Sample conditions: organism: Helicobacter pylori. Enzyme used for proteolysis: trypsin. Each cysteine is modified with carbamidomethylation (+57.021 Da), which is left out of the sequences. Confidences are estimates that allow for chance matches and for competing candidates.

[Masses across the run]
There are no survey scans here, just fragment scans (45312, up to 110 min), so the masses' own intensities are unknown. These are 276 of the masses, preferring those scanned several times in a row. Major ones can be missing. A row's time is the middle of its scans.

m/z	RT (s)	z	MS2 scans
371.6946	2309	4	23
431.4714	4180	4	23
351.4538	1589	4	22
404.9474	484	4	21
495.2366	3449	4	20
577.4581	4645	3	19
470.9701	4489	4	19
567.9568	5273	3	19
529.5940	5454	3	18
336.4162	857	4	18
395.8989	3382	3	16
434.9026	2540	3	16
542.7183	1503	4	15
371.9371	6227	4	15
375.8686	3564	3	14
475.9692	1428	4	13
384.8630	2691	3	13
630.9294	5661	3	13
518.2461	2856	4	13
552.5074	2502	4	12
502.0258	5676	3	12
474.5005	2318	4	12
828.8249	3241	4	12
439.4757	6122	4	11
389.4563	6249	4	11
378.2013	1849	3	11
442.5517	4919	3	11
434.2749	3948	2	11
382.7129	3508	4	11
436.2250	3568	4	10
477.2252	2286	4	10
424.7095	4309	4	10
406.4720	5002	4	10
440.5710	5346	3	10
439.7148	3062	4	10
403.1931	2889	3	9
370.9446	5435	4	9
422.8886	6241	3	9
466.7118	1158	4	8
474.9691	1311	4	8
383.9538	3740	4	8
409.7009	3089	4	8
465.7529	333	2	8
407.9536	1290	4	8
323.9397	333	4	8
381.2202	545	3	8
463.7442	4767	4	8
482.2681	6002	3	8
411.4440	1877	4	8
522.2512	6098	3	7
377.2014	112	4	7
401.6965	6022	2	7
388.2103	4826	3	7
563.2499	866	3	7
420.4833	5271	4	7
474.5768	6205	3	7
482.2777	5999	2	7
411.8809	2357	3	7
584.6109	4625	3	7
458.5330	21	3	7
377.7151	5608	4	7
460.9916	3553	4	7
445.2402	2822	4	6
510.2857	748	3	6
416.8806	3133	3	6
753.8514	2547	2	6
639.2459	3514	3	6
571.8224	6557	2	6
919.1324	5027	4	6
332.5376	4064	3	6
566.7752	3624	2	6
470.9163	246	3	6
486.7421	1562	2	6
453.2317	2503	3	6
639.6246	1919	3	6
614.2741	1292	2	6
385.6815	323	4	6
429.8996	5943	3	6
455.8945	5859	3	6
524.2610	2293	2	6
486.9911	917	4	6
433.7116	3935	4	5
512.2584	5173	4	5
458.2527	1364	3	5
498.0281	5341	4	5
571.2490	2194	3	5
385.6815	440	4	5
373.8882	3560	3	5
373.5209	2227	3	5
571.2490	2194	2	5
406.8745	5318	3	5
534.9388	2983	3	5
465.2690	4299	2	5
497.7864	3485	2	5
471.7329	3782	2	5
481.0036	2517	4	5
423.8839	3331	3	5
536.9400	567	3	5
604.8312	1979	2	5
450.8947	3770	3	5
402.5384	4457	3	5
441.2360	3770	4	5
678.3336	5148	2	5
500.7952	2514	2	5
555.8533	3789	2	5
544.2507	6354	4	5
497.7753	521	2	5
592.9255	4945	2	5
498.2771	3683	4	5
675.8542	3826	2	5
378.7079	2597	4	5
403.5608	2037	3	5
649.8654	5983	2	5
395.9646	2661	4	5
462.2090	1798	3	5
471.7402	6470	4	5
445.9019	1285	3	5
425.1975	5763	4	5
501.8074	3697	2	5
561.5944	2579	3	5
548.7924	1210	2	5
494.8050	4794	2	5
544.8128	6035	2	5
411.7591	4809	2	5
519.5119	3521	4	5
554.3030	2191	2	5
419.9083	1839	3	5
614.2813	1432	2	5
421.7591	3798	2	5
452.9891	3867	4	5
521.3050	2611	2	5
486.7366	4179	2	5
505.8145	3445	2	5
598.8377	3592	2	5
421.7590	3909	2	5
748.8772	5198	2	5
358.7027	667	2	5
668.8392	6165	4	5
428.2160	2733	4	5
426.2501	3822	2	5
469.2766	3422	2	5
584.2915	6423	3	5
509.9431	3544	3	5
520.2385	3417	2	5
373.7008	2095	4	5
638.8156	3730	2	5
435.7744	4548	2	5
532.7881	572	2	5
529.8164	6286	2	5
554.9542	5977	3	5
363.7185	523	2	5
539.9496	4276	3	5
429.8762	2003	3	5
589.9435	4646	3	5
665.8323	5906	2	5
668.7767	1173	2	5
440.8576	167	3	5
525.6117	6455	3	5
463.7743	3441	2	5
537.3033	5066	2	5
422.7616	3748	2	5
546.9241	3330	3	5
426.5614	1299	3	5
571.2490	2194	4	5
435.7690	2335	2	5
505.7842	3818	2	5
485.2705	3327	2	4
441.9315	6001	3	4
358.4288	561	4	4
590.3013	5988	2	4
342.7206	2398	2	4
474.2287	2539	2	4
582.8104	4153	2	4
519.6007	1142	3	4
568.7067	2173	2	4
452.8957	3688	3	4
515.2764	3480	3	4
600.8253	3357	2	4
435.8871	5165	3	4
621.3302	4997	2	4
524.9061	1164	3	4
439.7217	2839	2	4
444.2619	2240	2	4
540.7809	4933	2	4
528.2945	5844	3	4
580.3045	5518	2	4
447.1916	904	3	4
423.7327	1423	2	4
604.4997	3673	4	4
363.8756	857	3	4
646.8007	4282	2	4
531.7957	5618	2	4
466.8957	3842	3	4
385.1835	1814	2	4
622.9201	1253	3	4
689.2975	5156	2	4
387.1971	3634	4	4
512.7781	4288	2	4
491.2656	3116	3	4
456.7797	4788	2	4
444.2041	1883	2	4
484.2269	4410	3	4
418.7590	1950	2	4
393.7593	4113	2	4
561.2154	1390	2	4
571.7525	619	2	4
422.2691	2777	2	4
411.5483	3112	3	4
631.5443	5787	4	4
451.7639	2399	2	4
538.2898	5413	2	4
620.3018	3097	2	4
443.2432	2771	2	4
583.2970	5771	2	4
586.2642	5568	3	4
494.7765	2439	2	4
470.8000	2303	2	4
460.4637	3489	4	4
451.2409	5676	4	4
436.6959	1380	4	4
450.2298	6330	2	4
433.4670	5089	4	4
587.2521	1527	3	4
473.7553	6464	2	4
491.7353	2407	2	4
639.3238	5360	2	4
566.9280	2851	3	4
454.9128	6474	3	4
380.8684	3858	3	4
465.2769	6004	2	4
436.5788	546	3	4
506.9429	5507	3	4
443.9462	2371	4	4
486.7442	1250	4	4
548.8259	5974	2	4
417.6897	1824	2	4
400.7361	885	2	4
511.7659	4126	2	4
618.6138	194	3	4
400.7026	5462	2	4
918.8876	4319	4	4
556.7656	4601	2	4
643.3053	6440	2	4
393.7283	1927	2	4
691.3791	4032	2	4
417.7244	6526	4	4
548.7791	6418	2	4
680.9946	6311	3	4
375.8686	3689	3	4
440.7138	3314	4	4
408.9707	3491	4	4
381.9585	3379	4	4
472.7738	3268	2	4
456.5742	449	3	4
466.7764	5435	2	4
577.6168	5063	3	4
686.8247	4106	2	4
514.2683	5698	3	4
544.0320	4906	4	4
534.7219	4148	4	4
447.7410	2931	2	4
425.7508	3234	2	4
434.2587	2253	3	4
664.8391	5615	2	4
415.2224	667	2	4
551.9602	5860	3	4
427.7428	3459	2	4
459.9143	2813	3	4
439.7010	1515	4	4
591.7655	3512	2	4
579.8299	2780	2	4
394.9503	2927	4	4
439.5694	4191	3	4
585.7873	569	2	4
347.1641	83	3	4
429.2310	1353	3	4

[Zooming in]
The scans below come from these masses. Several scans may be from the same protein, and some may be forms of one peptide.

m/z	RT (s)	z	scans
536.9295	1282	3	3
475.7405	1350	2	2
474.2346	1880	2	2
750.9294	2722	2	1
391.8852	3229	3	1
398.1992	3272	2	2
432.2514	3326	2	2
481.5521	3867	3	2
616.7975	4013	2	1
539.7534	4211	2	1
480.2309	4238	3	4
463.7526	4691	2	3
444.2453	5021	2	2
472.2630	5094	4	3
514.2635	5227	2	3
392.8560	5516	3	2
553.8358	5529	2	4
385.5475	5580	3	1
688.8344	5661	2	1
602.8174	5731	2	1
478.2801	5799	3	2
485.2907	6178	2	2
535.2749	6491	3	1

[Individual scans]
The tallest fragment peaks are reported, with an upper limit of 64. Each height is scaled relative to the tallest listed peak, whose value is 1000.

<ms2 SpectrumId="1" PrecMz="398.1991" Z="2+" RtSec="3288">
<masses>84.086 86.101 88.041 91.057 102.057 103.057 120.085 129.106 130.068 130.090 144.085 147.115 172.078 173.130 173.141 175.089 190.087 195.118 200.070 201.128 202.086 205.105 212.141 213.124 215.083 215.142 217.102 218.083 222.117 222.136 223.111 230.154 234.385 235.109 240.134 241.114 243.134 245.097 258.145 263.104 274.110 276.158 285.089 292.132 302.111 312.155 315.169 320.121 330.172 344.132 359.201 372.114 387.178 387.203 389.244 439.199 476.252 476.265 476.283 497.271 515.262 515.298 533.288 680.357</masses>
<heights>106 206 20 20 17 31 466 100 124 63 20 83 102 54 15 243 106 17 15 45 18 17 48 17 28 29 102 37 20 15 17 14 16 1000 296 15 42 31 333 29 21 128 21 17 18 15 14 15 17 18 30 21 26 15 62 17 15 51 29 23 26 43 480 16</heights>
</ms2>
Assigned peaks:
y1 +K 147.115
y2 +E 276.158
y3 +L 389.244
y4 +S 476.265
y5 +G 533.288
y6 +F 680.357
b2 +DF 263.104
b3 +G 320.121
y2-H2O 258.145
b3-H2O 302.111
a2 235.109
a3 292.132
int. LE 243.134
Best match: DFGSLEK 0.99
Source protein: Superoxide dismutase [Fe] (sodB, P43312)

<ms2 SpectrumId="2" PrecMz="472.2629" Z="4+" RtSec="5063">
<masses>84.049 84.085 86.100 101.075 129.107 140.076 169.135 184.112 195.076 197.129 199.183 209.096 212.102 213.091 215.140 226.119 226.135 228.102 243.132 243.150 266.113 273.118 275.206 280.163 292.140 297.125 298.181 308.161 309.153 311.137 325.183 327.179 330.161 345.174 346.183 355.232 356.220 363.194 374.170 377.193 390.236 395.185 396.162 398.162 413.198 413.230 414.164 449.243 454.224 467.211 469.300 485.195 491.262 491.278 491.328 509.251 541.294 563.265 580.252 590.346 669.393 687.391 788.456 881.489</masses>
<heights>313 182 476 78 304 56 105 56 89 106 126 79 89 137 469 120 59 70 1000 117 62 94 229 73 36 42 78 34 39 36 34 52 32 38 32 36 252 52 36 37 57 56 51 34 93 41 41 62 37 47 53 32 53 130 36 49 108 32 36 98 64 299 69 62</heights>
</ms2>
Assigned peaks:
y2 +KK 275.206
y3 +D 390.236
y4 +T 491.278
y5 +V 590.346
y6 +P 687.391
y7 +T 788.456
b2 +IE 243.132
b3 +I 356.220
b4 +I 469.300
y6-H2O 669.393
a2 215.140
int. SNA 273.118
int. TDK 345.174
int. IIQ 355.232
int. PVTD 413.198
int. PVTDK 541.294
Best match: IEIIQTSNAQTPVTDKK 0.65; alternatively IEILQTSNAQTPVTDKK 0.35
Source protein: Superoxide dismutase [Fe] (sodB, P43312)

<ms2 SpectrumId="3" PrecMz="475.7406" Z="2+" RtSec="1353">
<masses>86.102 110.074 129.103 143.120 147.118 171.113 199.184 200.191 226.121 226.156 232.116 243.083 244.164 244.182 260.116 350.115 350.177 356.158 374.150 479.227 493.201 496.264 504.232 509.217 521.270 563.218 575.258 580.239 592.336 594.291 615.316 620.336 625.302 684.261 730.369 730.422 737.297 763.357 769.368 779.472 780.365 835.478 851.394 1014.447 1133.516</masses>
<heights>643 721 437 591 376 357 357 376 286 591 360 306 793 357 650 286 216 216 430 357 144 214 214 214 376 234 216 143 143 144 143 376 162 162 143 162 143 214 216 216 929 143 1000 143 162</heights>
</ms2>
Assigned peaks:
y2 +PK 244.164
y4 +NY 521.270
y5 +V 620.336
y6 +C 780.365
y7 +A 851.394
b2 +VA 171.113
y1-H2O 129.103
a2 143.120
Best match: VACVNYPK 0.99
Source protein: DUF342 domain-containing protein (F7218_07645, A0A7K1P1X4)

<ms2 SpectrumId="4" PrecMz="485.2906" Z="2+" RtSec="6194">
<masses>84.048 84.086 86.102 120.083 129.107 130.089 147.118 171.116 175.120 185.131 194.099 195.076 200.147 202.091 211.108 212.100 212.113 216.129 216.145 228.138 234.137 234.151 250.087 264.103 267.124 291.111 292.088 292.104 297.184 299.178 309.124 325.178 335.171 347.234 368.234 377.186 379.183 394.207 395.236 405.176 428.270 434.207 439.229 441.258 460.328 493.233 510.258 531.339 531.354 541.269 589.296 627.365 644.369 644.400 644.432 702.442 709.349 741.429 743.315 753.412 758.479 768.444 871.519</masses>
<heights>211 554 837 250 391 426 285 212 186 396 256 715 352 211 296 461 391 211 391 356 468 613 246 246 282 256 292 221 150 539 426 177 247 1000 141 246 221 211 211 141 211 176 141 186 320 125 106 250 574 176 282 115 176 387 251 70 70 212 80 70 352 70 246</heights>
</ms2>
Assigned peaks:
y3 +LSK 347.234
y5 +AI 531.354
y6 +I 644.432
y7 +N 758.479
y8 2+ +P 428.270
b2 +NP 212.100
b4 +NI 439.229
b5 +A 510.258
b2-NH3 195.076
b3-NH3 309.124
b5-NH3 493.233
Best match: NPNIAILSK 0.99
Source protein: Bifunctional diaminohydroxyphosphoribosylaminopyrimidine deaminase/5-amino-6-(5-phosphoribosylamino)uracil reductase (HG562_07470, A0AAE7P6B4)

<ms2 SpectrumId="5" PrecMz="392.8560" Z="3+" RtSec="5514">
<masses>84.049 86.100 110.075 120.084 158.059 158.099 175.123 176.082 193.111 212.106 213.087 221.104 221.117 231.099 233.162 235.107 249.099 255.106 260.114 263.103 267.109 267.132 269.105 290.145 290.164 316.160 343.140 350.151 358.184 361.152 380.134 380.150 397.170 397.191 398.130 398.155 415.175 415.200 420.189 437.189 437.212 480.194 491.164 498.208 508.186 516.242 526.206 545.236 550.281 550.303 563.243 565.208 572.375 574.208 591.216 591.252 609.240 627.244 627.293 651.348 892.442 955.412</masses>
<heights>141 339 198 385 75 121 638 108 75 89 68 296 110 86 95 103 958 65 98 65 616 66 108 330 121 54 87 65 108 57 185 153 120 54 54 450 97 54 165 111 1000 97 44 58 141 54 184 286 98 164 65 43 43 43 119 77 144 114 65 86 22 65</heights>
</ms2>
Assigned peaks:
y2 +DR 290.145
y3 +F 437.212
y4 +L 550.303
y5 +T 651.348
b2 +EH 267.109
b3 +M 398.155
b4 +Q 526.206
b5 +T 627.244
y3-NH3 420.189
y7-H2O 892.442
b2-H2O 249.099
b3-H2O 380.134
b5-H2O 609.240
int. FD-CO 235.107
int. FD 263.103
int. HM 269.105
int. MQT 361.152
Best match: EHMQTLFDR 0.99
Source protein: Oxygen-independent coproporphyrinogen III oxidase (hemN, Q9ZLH0)

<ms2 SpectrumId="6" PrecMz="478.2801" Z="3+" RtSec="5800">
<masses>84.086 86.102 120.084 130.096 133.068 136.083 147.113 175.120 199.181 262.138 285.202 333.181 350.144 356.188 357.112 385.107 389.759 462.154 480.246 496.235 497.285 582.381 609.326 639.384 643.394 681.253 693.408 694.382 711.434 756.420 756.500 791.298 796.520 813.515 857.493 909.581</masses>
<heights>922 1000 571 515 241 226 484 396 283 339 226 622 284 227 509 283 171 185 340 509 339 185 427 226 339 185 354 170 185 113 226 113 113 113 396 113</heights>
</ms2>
Assigned peaks:
y1 +K 147.113
y2 +D 262.138
y3 +A 333.181
y4 +Y 496.235
y5 +I 609.326
b2 +KR 285.202
b4 +PD 497.285
b6-H2O 693.408
b6-NH3 694.382
Best match: KRPDITIIYADK 0.99
Source protein: Glycosyltransferase RgtA/B/C/D-like domain-containing protein (B0X56_01700, A0ABD6QYN6)

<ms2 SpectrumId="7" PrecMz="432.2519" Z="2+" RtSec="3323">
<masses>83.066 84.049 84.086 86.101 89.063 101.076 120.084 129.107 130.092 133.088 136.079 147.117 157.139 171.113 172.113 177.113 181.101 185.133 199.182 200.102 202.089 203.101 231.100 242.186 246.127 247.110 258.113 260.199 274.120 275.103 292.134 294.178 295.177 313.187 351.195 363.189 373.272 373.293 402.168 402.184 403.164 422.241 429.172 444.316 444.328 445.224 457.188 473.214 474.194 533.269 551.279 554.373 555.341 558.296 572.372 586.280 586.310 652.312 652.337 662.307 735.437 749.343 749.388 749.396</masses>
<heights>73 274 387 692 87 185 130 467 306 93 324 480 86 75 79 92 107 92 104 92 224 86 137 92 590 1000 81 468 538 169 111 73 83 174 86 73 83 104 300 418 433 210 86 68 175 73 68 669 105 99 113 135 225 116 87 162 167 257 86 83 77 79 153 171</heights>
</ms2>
Assigned peaks:
y2 +LK 260.199
y4 +AL 444.316
y5 +Q 572.372
y6 +Y 735.437
b2 +QY 292.134
y2-H2O 242.186
y5-NH3 555.341
b2-H2O 274.120
b2-NH3 275.103
b3-H2O 402.184
b3-NH3 403.164
b4-H2O 473.214
b4-NH3 474.194
b5-H2O 586.310
int. QAL 313.187
Best match: QYQALLK 0.90
Source protein: ATP-dependent protease ATPase subunit HslU (hslU, O25254)

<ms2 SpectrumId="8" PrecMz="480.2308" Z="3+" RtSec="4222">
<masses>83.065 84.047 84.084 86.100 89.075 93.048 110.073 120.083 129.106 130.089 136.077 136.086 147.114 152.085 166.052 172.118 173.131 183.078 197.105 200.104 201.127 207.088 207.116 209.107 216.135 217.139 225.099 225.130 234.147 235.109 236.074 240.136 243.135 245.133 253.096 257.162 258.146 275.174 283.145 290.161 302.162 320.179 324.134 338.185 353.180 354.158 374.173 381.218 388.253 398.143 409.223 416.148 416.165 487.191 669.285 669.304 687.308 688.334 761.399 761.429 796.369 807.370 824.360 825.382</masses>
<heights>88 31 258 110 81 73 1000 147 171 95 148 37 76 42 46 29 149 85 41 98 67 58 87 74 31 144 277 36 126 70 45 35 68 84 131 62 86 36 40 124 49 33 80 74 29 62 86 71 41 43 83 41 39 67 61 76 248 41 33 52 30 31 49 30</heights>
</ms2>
Assigned peaks:
y1 +K 147.114
y2 +S 234.147
y3 +F 381.218
b2 +HS 225.099
b3 +L 338.185
b4 +A 409.223
b6 +YD 687.308
b7 +H 824.360
y1-NH3 130.089
y2-H2O 216.135
b2-H2O 207.088
b3-H2O 320.179
b6-H2O 669.304
a2 197.105
int. SL-CO 173.131
int. SL 201.127
int. AY-CO 207.116
int. HA 209.107
int. AY 235.109
int. DH 253.096
int. DHA 324.134
imm L/I 86.100
imm H 110.073
imm F 120.083
imm Y 136.077
Best match: HSLAYDHAYFSK 0.99
Source protein: Periplasmic protein (NCTC13094_01003, A0A377RS31)

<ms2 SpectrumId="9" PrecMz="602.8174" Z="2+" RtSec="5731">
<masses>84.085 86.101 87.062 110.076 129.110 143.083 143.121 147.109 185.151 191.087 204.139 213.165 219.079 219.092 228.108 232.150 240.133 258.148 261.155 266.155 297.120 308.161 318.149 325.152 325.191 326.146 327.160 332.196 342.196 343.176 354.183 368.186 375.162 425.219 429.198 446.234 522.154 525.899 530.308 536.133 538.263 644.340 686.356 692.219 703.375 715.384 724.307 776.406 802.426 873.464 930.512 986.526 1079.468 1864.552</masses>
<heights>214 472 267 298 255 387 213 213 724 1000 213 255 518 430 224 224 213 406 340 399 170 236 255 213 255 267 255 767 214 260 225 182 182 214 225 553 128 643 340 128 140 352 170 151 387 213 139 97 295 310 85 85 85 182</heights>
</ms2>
Assigned peaks:
y3 +GGK 261.155
y4 +A 332.196
y5 +N 446.234
y8 +TGV 703.375
y9 +V 802.426
b2 +SM 219.079
b9 873.464
y8-NH3 686.356
a2 191.087
Best match: SMLAVTGVNAGGK 0.99
Source protein: Endonuclease MutS2 (mutS2, O25338)

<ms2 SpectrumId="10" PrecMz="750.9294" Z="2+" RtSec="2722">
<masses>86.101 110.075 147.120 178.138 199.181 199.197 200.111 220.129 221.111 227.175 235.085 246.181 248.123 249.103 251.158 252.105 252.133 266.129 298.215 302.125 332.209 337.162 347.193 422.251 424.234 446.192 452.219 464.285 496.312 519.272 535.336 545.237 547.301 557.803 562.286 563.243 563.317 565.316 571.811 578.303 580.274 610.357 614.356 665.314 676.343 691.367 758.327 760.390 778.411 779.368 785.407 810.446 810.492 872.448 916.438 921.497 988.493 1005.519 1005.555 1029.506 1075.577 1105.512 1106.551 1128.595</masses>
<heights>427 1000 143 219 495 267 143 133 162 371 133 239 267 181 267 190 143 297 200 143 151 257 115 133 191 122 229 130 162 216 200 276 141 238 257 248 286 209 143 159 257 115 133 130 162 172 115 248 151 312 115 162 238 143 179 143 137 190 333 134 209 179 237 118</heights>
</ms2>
Assigned peaks:
y2 +VK 246.181
y5 +NHL 610.357
y7 +SL 810.492
b2 +II 227.175
b3 +A 298.215
b7 778.411
b9 +LN 1005.555
b10 2+ +H 571.811
y8-NH3 921.497
a2 199.181
Best match: IIAQHQSLNHLVK 0.99
Source protein: DUF342 domain-containing protein (F7218_07645, A0A7K1P1X4)

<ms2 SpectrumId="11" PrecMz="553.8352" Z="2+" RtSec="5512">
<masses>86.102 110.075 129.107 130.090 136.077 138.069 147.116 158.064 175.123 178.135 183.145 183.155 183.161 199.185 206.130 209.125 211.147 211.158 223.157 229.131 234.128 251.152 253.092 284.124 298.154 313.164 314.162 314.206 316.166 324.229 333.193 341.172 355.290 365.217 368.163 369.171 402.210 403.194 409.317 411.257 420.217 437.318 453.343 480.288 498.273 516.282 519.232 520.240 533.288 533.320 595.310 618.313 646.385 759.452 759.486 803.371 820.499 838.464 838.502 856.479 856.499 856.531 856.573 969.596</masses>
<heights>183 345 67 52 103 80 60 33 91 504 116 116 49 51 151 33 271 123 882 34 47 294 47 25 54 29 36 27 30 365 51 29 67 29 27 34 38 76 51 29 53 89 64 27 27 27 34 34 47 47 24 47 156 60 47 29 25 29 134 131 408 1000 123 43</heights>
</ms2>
Assigned peaks:
y1 +R 175.123
y3 +SA 333.193
y4 +S 420.217
y6 +II 646.385
y7 +I 759.486
y8 +P 856.531
y9 +I 969.596
b2 +HI 251.152
y2-NH3 229.131
y3-NH3 316.166
y4-H2O 402.210
y4-NH3 403.194
y5-NH3 516.282
y8-H2O 838.502
a2 223.157
int. IPI 324.229
int. IPII 437.318
Best match: HIPIIISSAR 0.99
Source protein: Transcriptional regulatory protein ArsR (arsR, O24973)

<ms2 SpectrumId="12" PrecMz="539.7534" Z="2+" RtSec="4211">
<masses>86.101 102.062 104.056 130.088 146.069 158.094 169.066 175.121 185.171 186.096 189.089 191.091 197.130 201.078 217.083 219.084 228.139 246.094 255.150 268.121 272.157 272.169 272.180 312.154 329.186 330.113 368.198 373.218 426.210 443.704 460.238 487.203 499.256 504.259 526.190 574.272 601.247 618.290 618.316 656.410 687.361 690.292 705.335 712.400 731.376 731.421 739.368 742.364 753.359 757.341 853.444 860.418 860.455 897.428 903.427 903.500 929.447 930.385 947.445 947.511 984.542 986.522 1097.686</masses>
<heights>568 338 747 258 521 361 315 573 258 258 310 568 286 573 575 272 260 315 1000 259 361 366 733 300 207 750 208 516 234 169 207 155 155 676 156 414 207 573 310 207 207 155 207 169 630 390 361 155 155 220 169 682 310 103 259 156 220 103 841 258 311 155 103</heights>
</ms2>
Assigned peaks:
y1 +R 175.121
y2 +P 272.169
y3 +T 373.218
y4 +M 504.259
y5 +N 618.290
y6 +L 731.376
y7 +E 860.418
y8 +S 947.445
b2 +MS 219.084
y1-NH3 158.094
y2-NH3 255.150
y8-H2O 929.447
b3-H2O 330.113
Best match: MSELNMTPR 0.99
Source protein: a variant or close relative of ATP-dependent protease ATPase subunit HslU (hslU, O25254)

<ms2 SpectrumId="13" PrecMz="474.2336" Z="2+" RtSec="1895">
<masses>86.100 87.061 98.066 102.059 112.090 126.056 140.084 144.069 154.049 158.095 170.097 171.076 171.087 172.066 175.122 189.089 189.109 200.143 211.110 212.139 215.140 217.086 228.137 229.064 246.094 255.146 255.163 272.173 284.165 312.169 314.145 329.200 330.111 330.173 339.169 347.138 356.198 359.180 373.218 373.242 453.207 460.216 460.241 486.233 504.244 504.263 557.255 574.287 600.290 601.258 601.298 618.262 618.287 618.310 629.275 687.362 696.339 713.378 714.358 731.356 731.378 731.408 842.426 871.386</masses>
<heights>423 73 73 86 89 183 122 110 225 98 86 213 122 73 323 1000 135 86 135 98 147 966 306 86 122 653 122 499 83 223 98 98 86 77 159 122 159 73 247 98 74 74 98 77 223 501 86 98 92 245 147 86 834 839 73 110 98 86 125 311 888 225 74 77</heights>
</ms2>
Compared with scan 12, the neutral mass is about 131.04 Da lighter. The peaks in common include scan 12's y1, y2, y3, y4 and y6.
Assigned peaks:
y1 +R 175.122
y2 +P 272.173
y3 +T 373.218
y4 +M 504.263
y5 +N 618.310
y6 +L 731.378
b2 +SE 217.086
b3 +L 330.173
y1-NH3 158.095
y2-NH3 255.146
y3-NH3 356.198
y5-H2O 600.290
y6-H2O 713.378
y6-NH3 714.358
y7-H2O 842.426
a2 189.089
int. LN-CO 200.143
int. LN 228.137
int. NM 246.094
int. NMT 347.138
int. LNM 359.180
Best match: SELNMTPR 0.99
Source protein: a variant or close relative of ATP-dependent protease ATPase subunit HslU (hslU, O25254)

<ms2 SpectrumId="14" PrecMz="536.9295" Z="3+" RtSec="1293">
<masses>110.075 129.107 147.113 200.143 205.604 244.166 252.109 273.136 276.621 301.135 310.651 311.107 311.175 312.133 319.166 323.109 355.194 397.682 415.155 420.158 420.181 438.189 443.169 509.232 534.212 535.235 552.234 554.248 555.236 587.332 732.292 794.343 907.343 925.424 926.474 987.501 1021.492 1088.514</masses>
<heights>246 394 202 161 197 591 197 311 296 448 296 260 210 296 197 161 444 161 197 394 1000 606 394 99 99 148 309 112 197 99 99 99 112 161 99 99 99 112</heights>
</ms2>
Assigned peaks:
y1 +K 147.113
y2 +P 244.166
y5 +TLE 587.332
b2 +HY 301.135
b3 +H 438.189
b4 +N 552.234
b4 2+ 276.621
b6 +IE 794.343
b6 2+ 397.682
y3-H2O 355.194
y8-H2O 926.474
b3-H2O 420.181
b4-H2O 534.212
a2 273.136
int. HN 252.109
Best match: HYHNIENNTLEPK 0.99
Source protein: Periplasmic protein (NCTC13094_01003, A0A377RS31)

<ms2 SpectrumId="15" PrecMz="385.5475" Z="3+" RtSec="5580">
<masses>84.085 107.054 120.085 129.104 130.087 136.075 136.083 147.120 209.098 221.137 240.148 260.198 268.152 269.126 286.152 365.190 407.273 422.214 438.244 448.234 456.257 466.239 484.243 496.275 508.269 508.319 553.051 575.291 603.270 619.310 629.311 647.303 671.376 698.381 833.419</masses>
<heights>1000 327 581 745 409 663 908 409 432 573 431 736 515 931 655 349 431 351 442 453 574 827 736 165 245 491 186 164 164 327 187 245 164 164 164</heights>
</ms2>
Assigned peaks:
y2 +LK 260.198
y3 +F 407.273
y4 +T 508.319
y5 +Y 671.376
b2 +ER 286.152
b4 +PT 484.243
b5 +Y 647.303
y1-H2O 129.104
y1-NH3 130.087
b2-NH3 269.126
b3-H2O 365.190
b4-H2O 466.239
b5-H2O 629.311
a4 456.257
imm Y 136.075
Best match: ERPTYTFLK 0.99
Source protein: Endonuclease MutS2 (mutS2, O25338)

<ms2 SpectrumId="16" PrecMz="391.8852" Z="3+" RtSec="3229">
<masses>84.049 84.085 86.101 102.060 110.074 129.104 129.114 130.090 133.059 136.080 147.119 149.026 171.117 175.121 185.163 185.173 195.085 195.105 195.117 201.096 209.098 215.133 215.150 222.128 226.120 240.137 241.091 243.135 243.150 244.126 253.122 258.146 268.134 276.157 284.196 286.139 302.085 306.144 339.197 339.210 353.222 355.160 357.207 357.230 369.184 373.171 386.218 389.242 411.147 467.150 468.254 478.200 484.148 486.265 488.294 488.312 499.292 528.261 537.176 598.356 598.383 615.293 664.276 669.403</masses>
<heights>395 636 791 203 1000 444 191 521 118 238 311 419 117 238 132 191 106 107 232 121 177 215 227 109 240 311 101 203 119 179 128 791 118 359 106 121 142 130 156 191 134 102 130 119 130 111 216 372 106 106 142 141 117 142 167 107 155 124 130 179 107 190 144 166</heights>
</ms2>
Assigned peaks:
y2 +EK 276.157
y3 +I 389.242
y4 +V 488.312
b2 +DK 244.126
b3 +I 357.207
b4 +E 486.265
b5 +E 615.293
y1-H2O 129.104
y2-H2O 258.146
b2-H2O 226.120
b3-H2O 339.197
b4-H2O 468.254
Best match: DKIEEAVIEK 0.99
Source protein: ATP-dependent protease ATPase subunit HslU (hslU, O25254)

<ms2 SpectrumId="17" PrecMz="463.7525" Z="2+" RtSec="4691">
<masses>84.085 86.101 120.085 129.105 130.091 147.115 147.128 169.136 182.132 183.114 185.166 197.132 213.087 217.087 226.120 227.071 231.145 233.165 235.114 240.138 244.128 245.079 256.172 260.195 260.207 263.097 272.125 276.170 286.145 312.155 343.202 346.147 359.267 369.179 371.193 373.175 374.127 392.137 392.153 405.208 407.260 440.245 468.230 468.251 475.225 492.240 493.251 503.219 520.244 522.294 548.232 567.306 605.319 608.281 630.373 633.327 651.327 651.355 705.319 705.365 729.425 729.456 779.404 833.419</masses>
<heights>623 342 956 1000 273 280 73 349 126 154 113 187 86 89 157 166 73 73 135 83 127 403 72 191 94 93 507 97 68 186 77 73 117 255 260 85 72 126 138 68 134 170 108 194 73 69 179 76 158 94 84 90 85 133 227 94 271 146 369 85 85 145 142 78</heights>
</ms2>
Assigned peaks:
y1 +K 147.115
y2 +I 260.195
y3 +F 407.260
y4 +D 522.294
y5 +E 651.327
b2 +FK 276.170
b3 +E 405.208
b4 +D 520.244
y5-H2O 633.327
b4-NH3 503.219
a4 492.240
Best match: FKEDFIK 0.85
Source protein: Superoxide dismutase [Fe] (sodB, P43312)

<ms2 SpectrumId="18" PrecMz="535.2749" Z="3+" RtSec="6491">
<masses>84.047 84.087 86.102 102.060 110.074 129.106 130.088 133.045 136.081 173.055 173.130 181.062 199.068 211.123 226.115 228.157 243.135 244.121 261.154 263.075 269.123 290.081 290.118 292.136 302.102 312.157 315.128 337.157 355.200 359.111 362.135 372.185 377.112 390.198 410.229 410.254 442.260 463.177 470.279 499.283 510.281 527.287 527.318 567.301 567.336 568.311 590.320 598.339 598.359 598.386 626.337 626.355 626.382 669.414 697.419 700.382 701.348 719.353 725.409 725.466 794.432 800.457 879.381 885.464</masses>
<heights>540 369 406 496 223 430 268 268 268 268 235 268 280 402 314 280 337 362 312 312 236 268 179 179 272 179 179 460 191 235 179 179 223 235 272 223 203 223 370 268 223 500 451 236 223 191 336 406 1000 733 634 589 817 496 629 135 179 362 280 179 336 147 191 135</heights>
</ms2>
Assigned peaks:
y2 +NK 261.154
y3 +E 390.198
y5 +SL 590.320
y6 +E 719.353
y7 +C 879.381
b4 470.279
b5 +G 527.287
b6 +V 626.355
b8 +VC 885.464
y1-NH3 130.088
y3-H2O 372.185
y4-H2O 2+ 243.135
y6-H2O 701.348
Best match: ARIEGVVCESLENK 0.99
Source protein: Bifunctional diaminohydroxyphosphoribosylaminopyrimidine deaminase/5-amino-6-(5-phosphoribosylamino)uracil reductase (HG562_07470, A0AAE7P6B4)

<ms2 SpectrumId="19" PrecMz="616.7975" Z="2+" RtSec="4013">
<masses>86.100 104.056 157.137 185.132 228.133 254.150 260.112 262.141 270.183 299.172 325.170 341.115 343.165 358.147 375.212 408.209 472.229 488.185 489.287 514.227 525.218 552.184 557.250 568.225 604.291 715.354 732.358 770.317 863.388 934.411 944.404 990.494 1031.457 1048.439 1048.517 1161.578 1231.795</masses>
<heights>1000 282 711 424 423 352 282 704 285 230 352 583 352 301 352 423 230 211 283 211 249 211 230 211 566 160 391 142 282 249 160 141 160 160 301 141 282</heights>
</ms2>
Assigned peaks:
y2 +DK 262.141
y5 +DNL 604.291
y6 +Q 732.358
y7 +M 863.388
y10 +LNA 1161.578
b2 +AL 185.132
b3 +N 299.172
y9-NH3 1031.457
a2 157.137
int. DNL 343.165
Best match: ALNAMQDNLDK 0.95; alternatively ALNAMQDDLNK 0.05
Source protein: Periplasmic protein (NCTC13094_01003, A0A377RS31)

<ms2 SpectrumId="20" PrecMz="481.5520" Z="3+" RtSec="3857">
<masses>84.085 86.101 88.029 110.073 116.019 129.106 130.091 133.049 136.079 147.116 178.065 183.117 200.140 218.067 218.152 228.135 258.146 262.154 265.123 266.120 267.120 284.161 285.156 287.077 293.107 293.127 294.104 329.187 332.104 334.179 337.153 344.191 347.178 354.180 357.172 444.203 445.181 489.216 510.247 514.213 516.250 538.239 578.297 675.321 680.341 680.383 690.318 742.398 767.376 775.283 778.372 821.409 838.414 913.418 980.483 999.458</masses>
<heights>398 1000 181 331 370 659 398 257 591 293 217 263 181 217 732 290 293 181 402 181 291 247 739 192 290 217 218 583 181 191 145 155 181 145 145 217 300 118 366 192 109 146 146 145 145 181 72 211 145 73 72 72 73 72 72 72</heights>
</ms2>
Assigned peaks:
y2 +AK 218.152
y4 +YE 510.247
y7 +SGL 767.376
y8 +A 838.414
b2 +LN 228.135
b3 +G 285.156
b4 +C 445.181
y3-H2O 329.187
y8-NH3 821.409
a2 200.140
Best match: LNGCCASGLYEAK 0.98
Source protein: Carboxynorspermidine/carboxyspermidine decarboxylase (BB451_00485, A0AB73SFN7)

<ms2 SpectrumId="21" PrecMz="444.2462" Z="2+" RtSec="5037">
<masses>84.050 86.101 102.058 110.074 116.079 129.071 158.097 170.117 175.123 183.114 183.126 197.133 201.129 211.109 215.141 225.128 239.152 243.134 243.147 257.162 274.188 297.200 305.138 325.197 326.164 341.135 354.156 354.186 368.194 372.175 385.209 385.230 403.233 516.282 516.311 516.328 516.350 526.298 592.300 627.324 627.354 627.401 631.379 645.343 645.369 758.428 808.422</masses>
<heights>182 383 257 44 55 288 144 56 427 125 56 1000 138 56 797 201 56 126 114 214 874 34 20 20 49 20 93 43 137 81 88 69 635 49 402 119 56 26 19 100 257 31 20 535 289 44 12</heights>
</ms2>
Assigned peaks:
y2 +VR 274.188
y3 +E 403.233
y4 +I 516.311
y5 +E 645.369
y6 +I 758.428
b2 +EI 243.134
b3 +E 372.175
y2-NH3 257.162
y5-H2O 627.354
b2-H2O 225.128
a2 215.141
Best match: EIEIEVR 0.98
Source protein: ATP-dependent protease ATPase subunit HslU (hslU, O25254)

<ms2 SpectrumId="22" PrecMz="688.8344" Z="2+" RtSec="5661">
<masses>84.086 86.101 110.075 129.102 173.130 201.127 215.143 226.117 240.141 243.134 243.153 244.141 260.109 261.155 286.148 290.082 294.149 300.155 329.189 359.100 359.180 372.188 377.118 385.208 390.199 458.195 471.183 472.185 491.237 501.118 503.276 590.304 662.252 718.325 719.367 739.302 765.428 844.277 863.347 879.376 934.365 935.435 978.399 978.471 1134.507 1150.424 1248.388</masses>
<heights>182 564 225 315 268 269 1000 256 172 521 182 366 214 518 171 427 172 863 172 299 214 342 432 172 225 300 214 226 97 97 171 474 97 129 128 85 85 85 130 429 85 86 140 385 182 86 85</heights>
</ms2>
Against scan 18, the neutral mass is about 227.15 Da lighter. Recurring here: scan 18's y2, y3, y6 and y7. Moved by the same mass: that scan's b4 to 243.134 (b2 here).
Assigned peaks:
y2 +NK 261.155
y3 +E 390.199
y4 +L 503.276
y5 +S 590.304
y6 +E 719.367
y7 +C 879.376
y8 +V 978.471
b2 +IE 243.134
b3 +G 300.155
y1-H2O 129.102
y3-H2O 372.188
a2 215.143
int. CE 290.082
int. EGVV 385.208
Best match: IEGVVCESLENK 0.99
Source protein: Bifunctional diaminohydroxyphosphoribosylaminopyrimidine deaminase/5-amino-6-(5-phosphoribosylamino)uracil reductase (HG562_07470, A0AAE7P6B4)

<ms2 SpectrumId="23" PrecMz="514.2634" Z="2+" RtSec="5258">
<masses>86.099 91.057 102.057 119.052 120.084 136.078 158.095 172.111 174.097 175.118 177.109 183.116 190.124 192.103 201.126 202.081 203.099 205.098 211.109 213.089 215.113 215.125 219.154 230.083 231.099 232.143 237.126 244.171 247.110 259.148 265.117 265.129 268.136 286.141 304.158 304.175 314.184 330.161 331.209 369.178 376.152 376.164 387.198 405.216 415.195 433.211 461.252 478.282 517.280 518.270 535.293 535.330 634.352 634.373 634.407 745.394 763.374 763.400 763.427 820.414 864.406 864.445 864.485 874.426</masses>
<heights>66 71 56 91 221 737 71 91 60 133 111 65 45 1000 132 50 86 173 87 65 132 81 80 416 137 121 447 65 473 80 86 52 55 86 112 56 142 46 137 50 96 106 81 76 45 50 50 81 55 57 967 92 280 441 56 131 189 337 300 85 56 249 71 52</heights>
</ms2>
Assigned peaks:
y1 +R 175.118
y2 +G 232.143
y3 +V 331.209
y4 +F 478.282
y5 +G 535.293
y6 +V 634.373
y7 +E 763.400
y8 +T 864.445
b2 +YT 265.117
y1-NH3 158.095
y2-NH3 215.113
y3-NH3 314.184
y4-NH3 461.252
y5-NH3 518.270
y7-H2O 745.394
b2-H2O 247.110
b3-H2O 376.152
a2 237.126
int. GF 205.098
int. TE 231.099
int. EVG 286.141
imm Y 136.078
Best match: YTEVGFVGR 0.99
Source protein: ATP-dependent protease ATPase subunit HslU (hslU, O25254)

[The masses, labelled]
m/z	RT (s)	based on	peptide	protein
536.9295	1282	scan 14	HYHNIENNTLEPK	Periplasmic protein (A0A377RS31)
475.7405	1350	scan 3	VACVNYPK	DUF342 domain-containing protein (A0A7K1P1X4)
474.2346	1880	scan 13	SELNMTPR	a variant or close relative of hslU
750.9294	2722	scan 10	IIAQHQSLNHLVK	DUF342 domain-containing protein (A0A7K1P1X4)
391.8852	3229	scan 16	DKIEEAVIEK	hslU
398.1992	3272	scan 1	DFGSLEK	sodB
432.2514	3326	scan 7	QYQALLK	hslU
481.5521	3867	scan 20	LNGCCASGLYEAK	Carboxynorspermidine/carboxyspermidine decarboxylase (A0AB73SFN7)
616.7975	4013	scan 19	ALNAMQDNLDK	Periplasmic protein (A0A377RS31)
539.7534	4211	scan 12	MSELNMTPR	a variant or close relative of hslU
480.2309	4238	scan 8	HSLAYDHAYFSK	Periplasmic protein (A0A377RS31)
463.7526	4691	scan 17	FKEDFIK	sodB
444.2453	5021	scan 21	EIEIEVR	hslU
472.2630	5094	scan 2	IEIIQTSNAQTPVTDKK (I or L uncertain)	sodB
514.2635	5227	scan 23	YTEVGFVGR	hslU
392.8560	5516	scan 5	EHMQTLFDR	hemN
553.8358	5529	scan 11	HIPIIISSAR	arsR
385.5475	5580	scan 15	ERPTYTFLK	mutS2
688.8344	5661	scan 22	IEGVVCESLENK	Bifunctional diaminohydroxyphosphoribosylaminopyrimidine deaminase/5-amino-6-(5-phosphoribosylamino)uracil reductase (A0AAE7P6B4)
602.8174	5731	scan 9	SMLAVTGVNAGGK	mutS2
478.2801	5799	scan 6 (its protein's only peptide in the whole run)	KRPDITIIYADK	Glycosyltransferase RgtA/B/C/D-like domain-containing protein (A0ABD6QYN6) (rests on one peptide)
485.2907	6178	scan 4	NPNIAILSK	Bifunctional diaminohydroxyphosphoribosylaminopyrimidine deaminase/5-amino-6-(5-phosphoribosylamino)uracil reductase (A0AAE7P6B4)
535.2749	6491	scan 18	ARIEGVVCESLENK	Bifunctional diaminohydroxyphosphoribosylaminopyrimidine deaminase/5-amino-6-(5-phosphoribosylamino)uracil reductase (A0AAE7P6B4)

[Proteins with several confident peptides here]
- Scans 1, 2 and 17: 3 peptides of Superoxide dismutase [Fe] (sodB, P43312). These scans cover residues 98-111 and 133-149 of its 213 residues.
- Scans 3 and 10: 2 peptides of DUF342 domain-containing protein (F7218_07645, A0A7K1P1X4). These scans cover residues 220-227 and 476-488 of its 614 residues.
- Scans 4, 18 and 22: 3 peptides of Bifunctional diaminohydroxyphosphoribosylaminopyrimidine deaminase/5-amino-6-(5-phosphoribosylamino)uracil reductase (HG562_07470, A0AAE7P6B4). These scans cover residues 147-160 and 241-249 of its 344 residues.
- Scans 7, 12, 13, 16, 21 and 23: 6 peptides of ATP-dependent protease ATPase subunit HslU (hslU, O25254) or of its close relatives.
- Scans 8, 14 and 19: 3 peptides of Periplasmic protein (NCTC13094_01003, A0A377RS31). These scans cover residues 135-147, 152-163 and 209-219 of its 337 residues.
- Scans 9 and 15: 2 peptides of Endonuclease MutS2 (mutS2, O25338). These scans cover residues 327-339 and 472-480 of its 762 residues.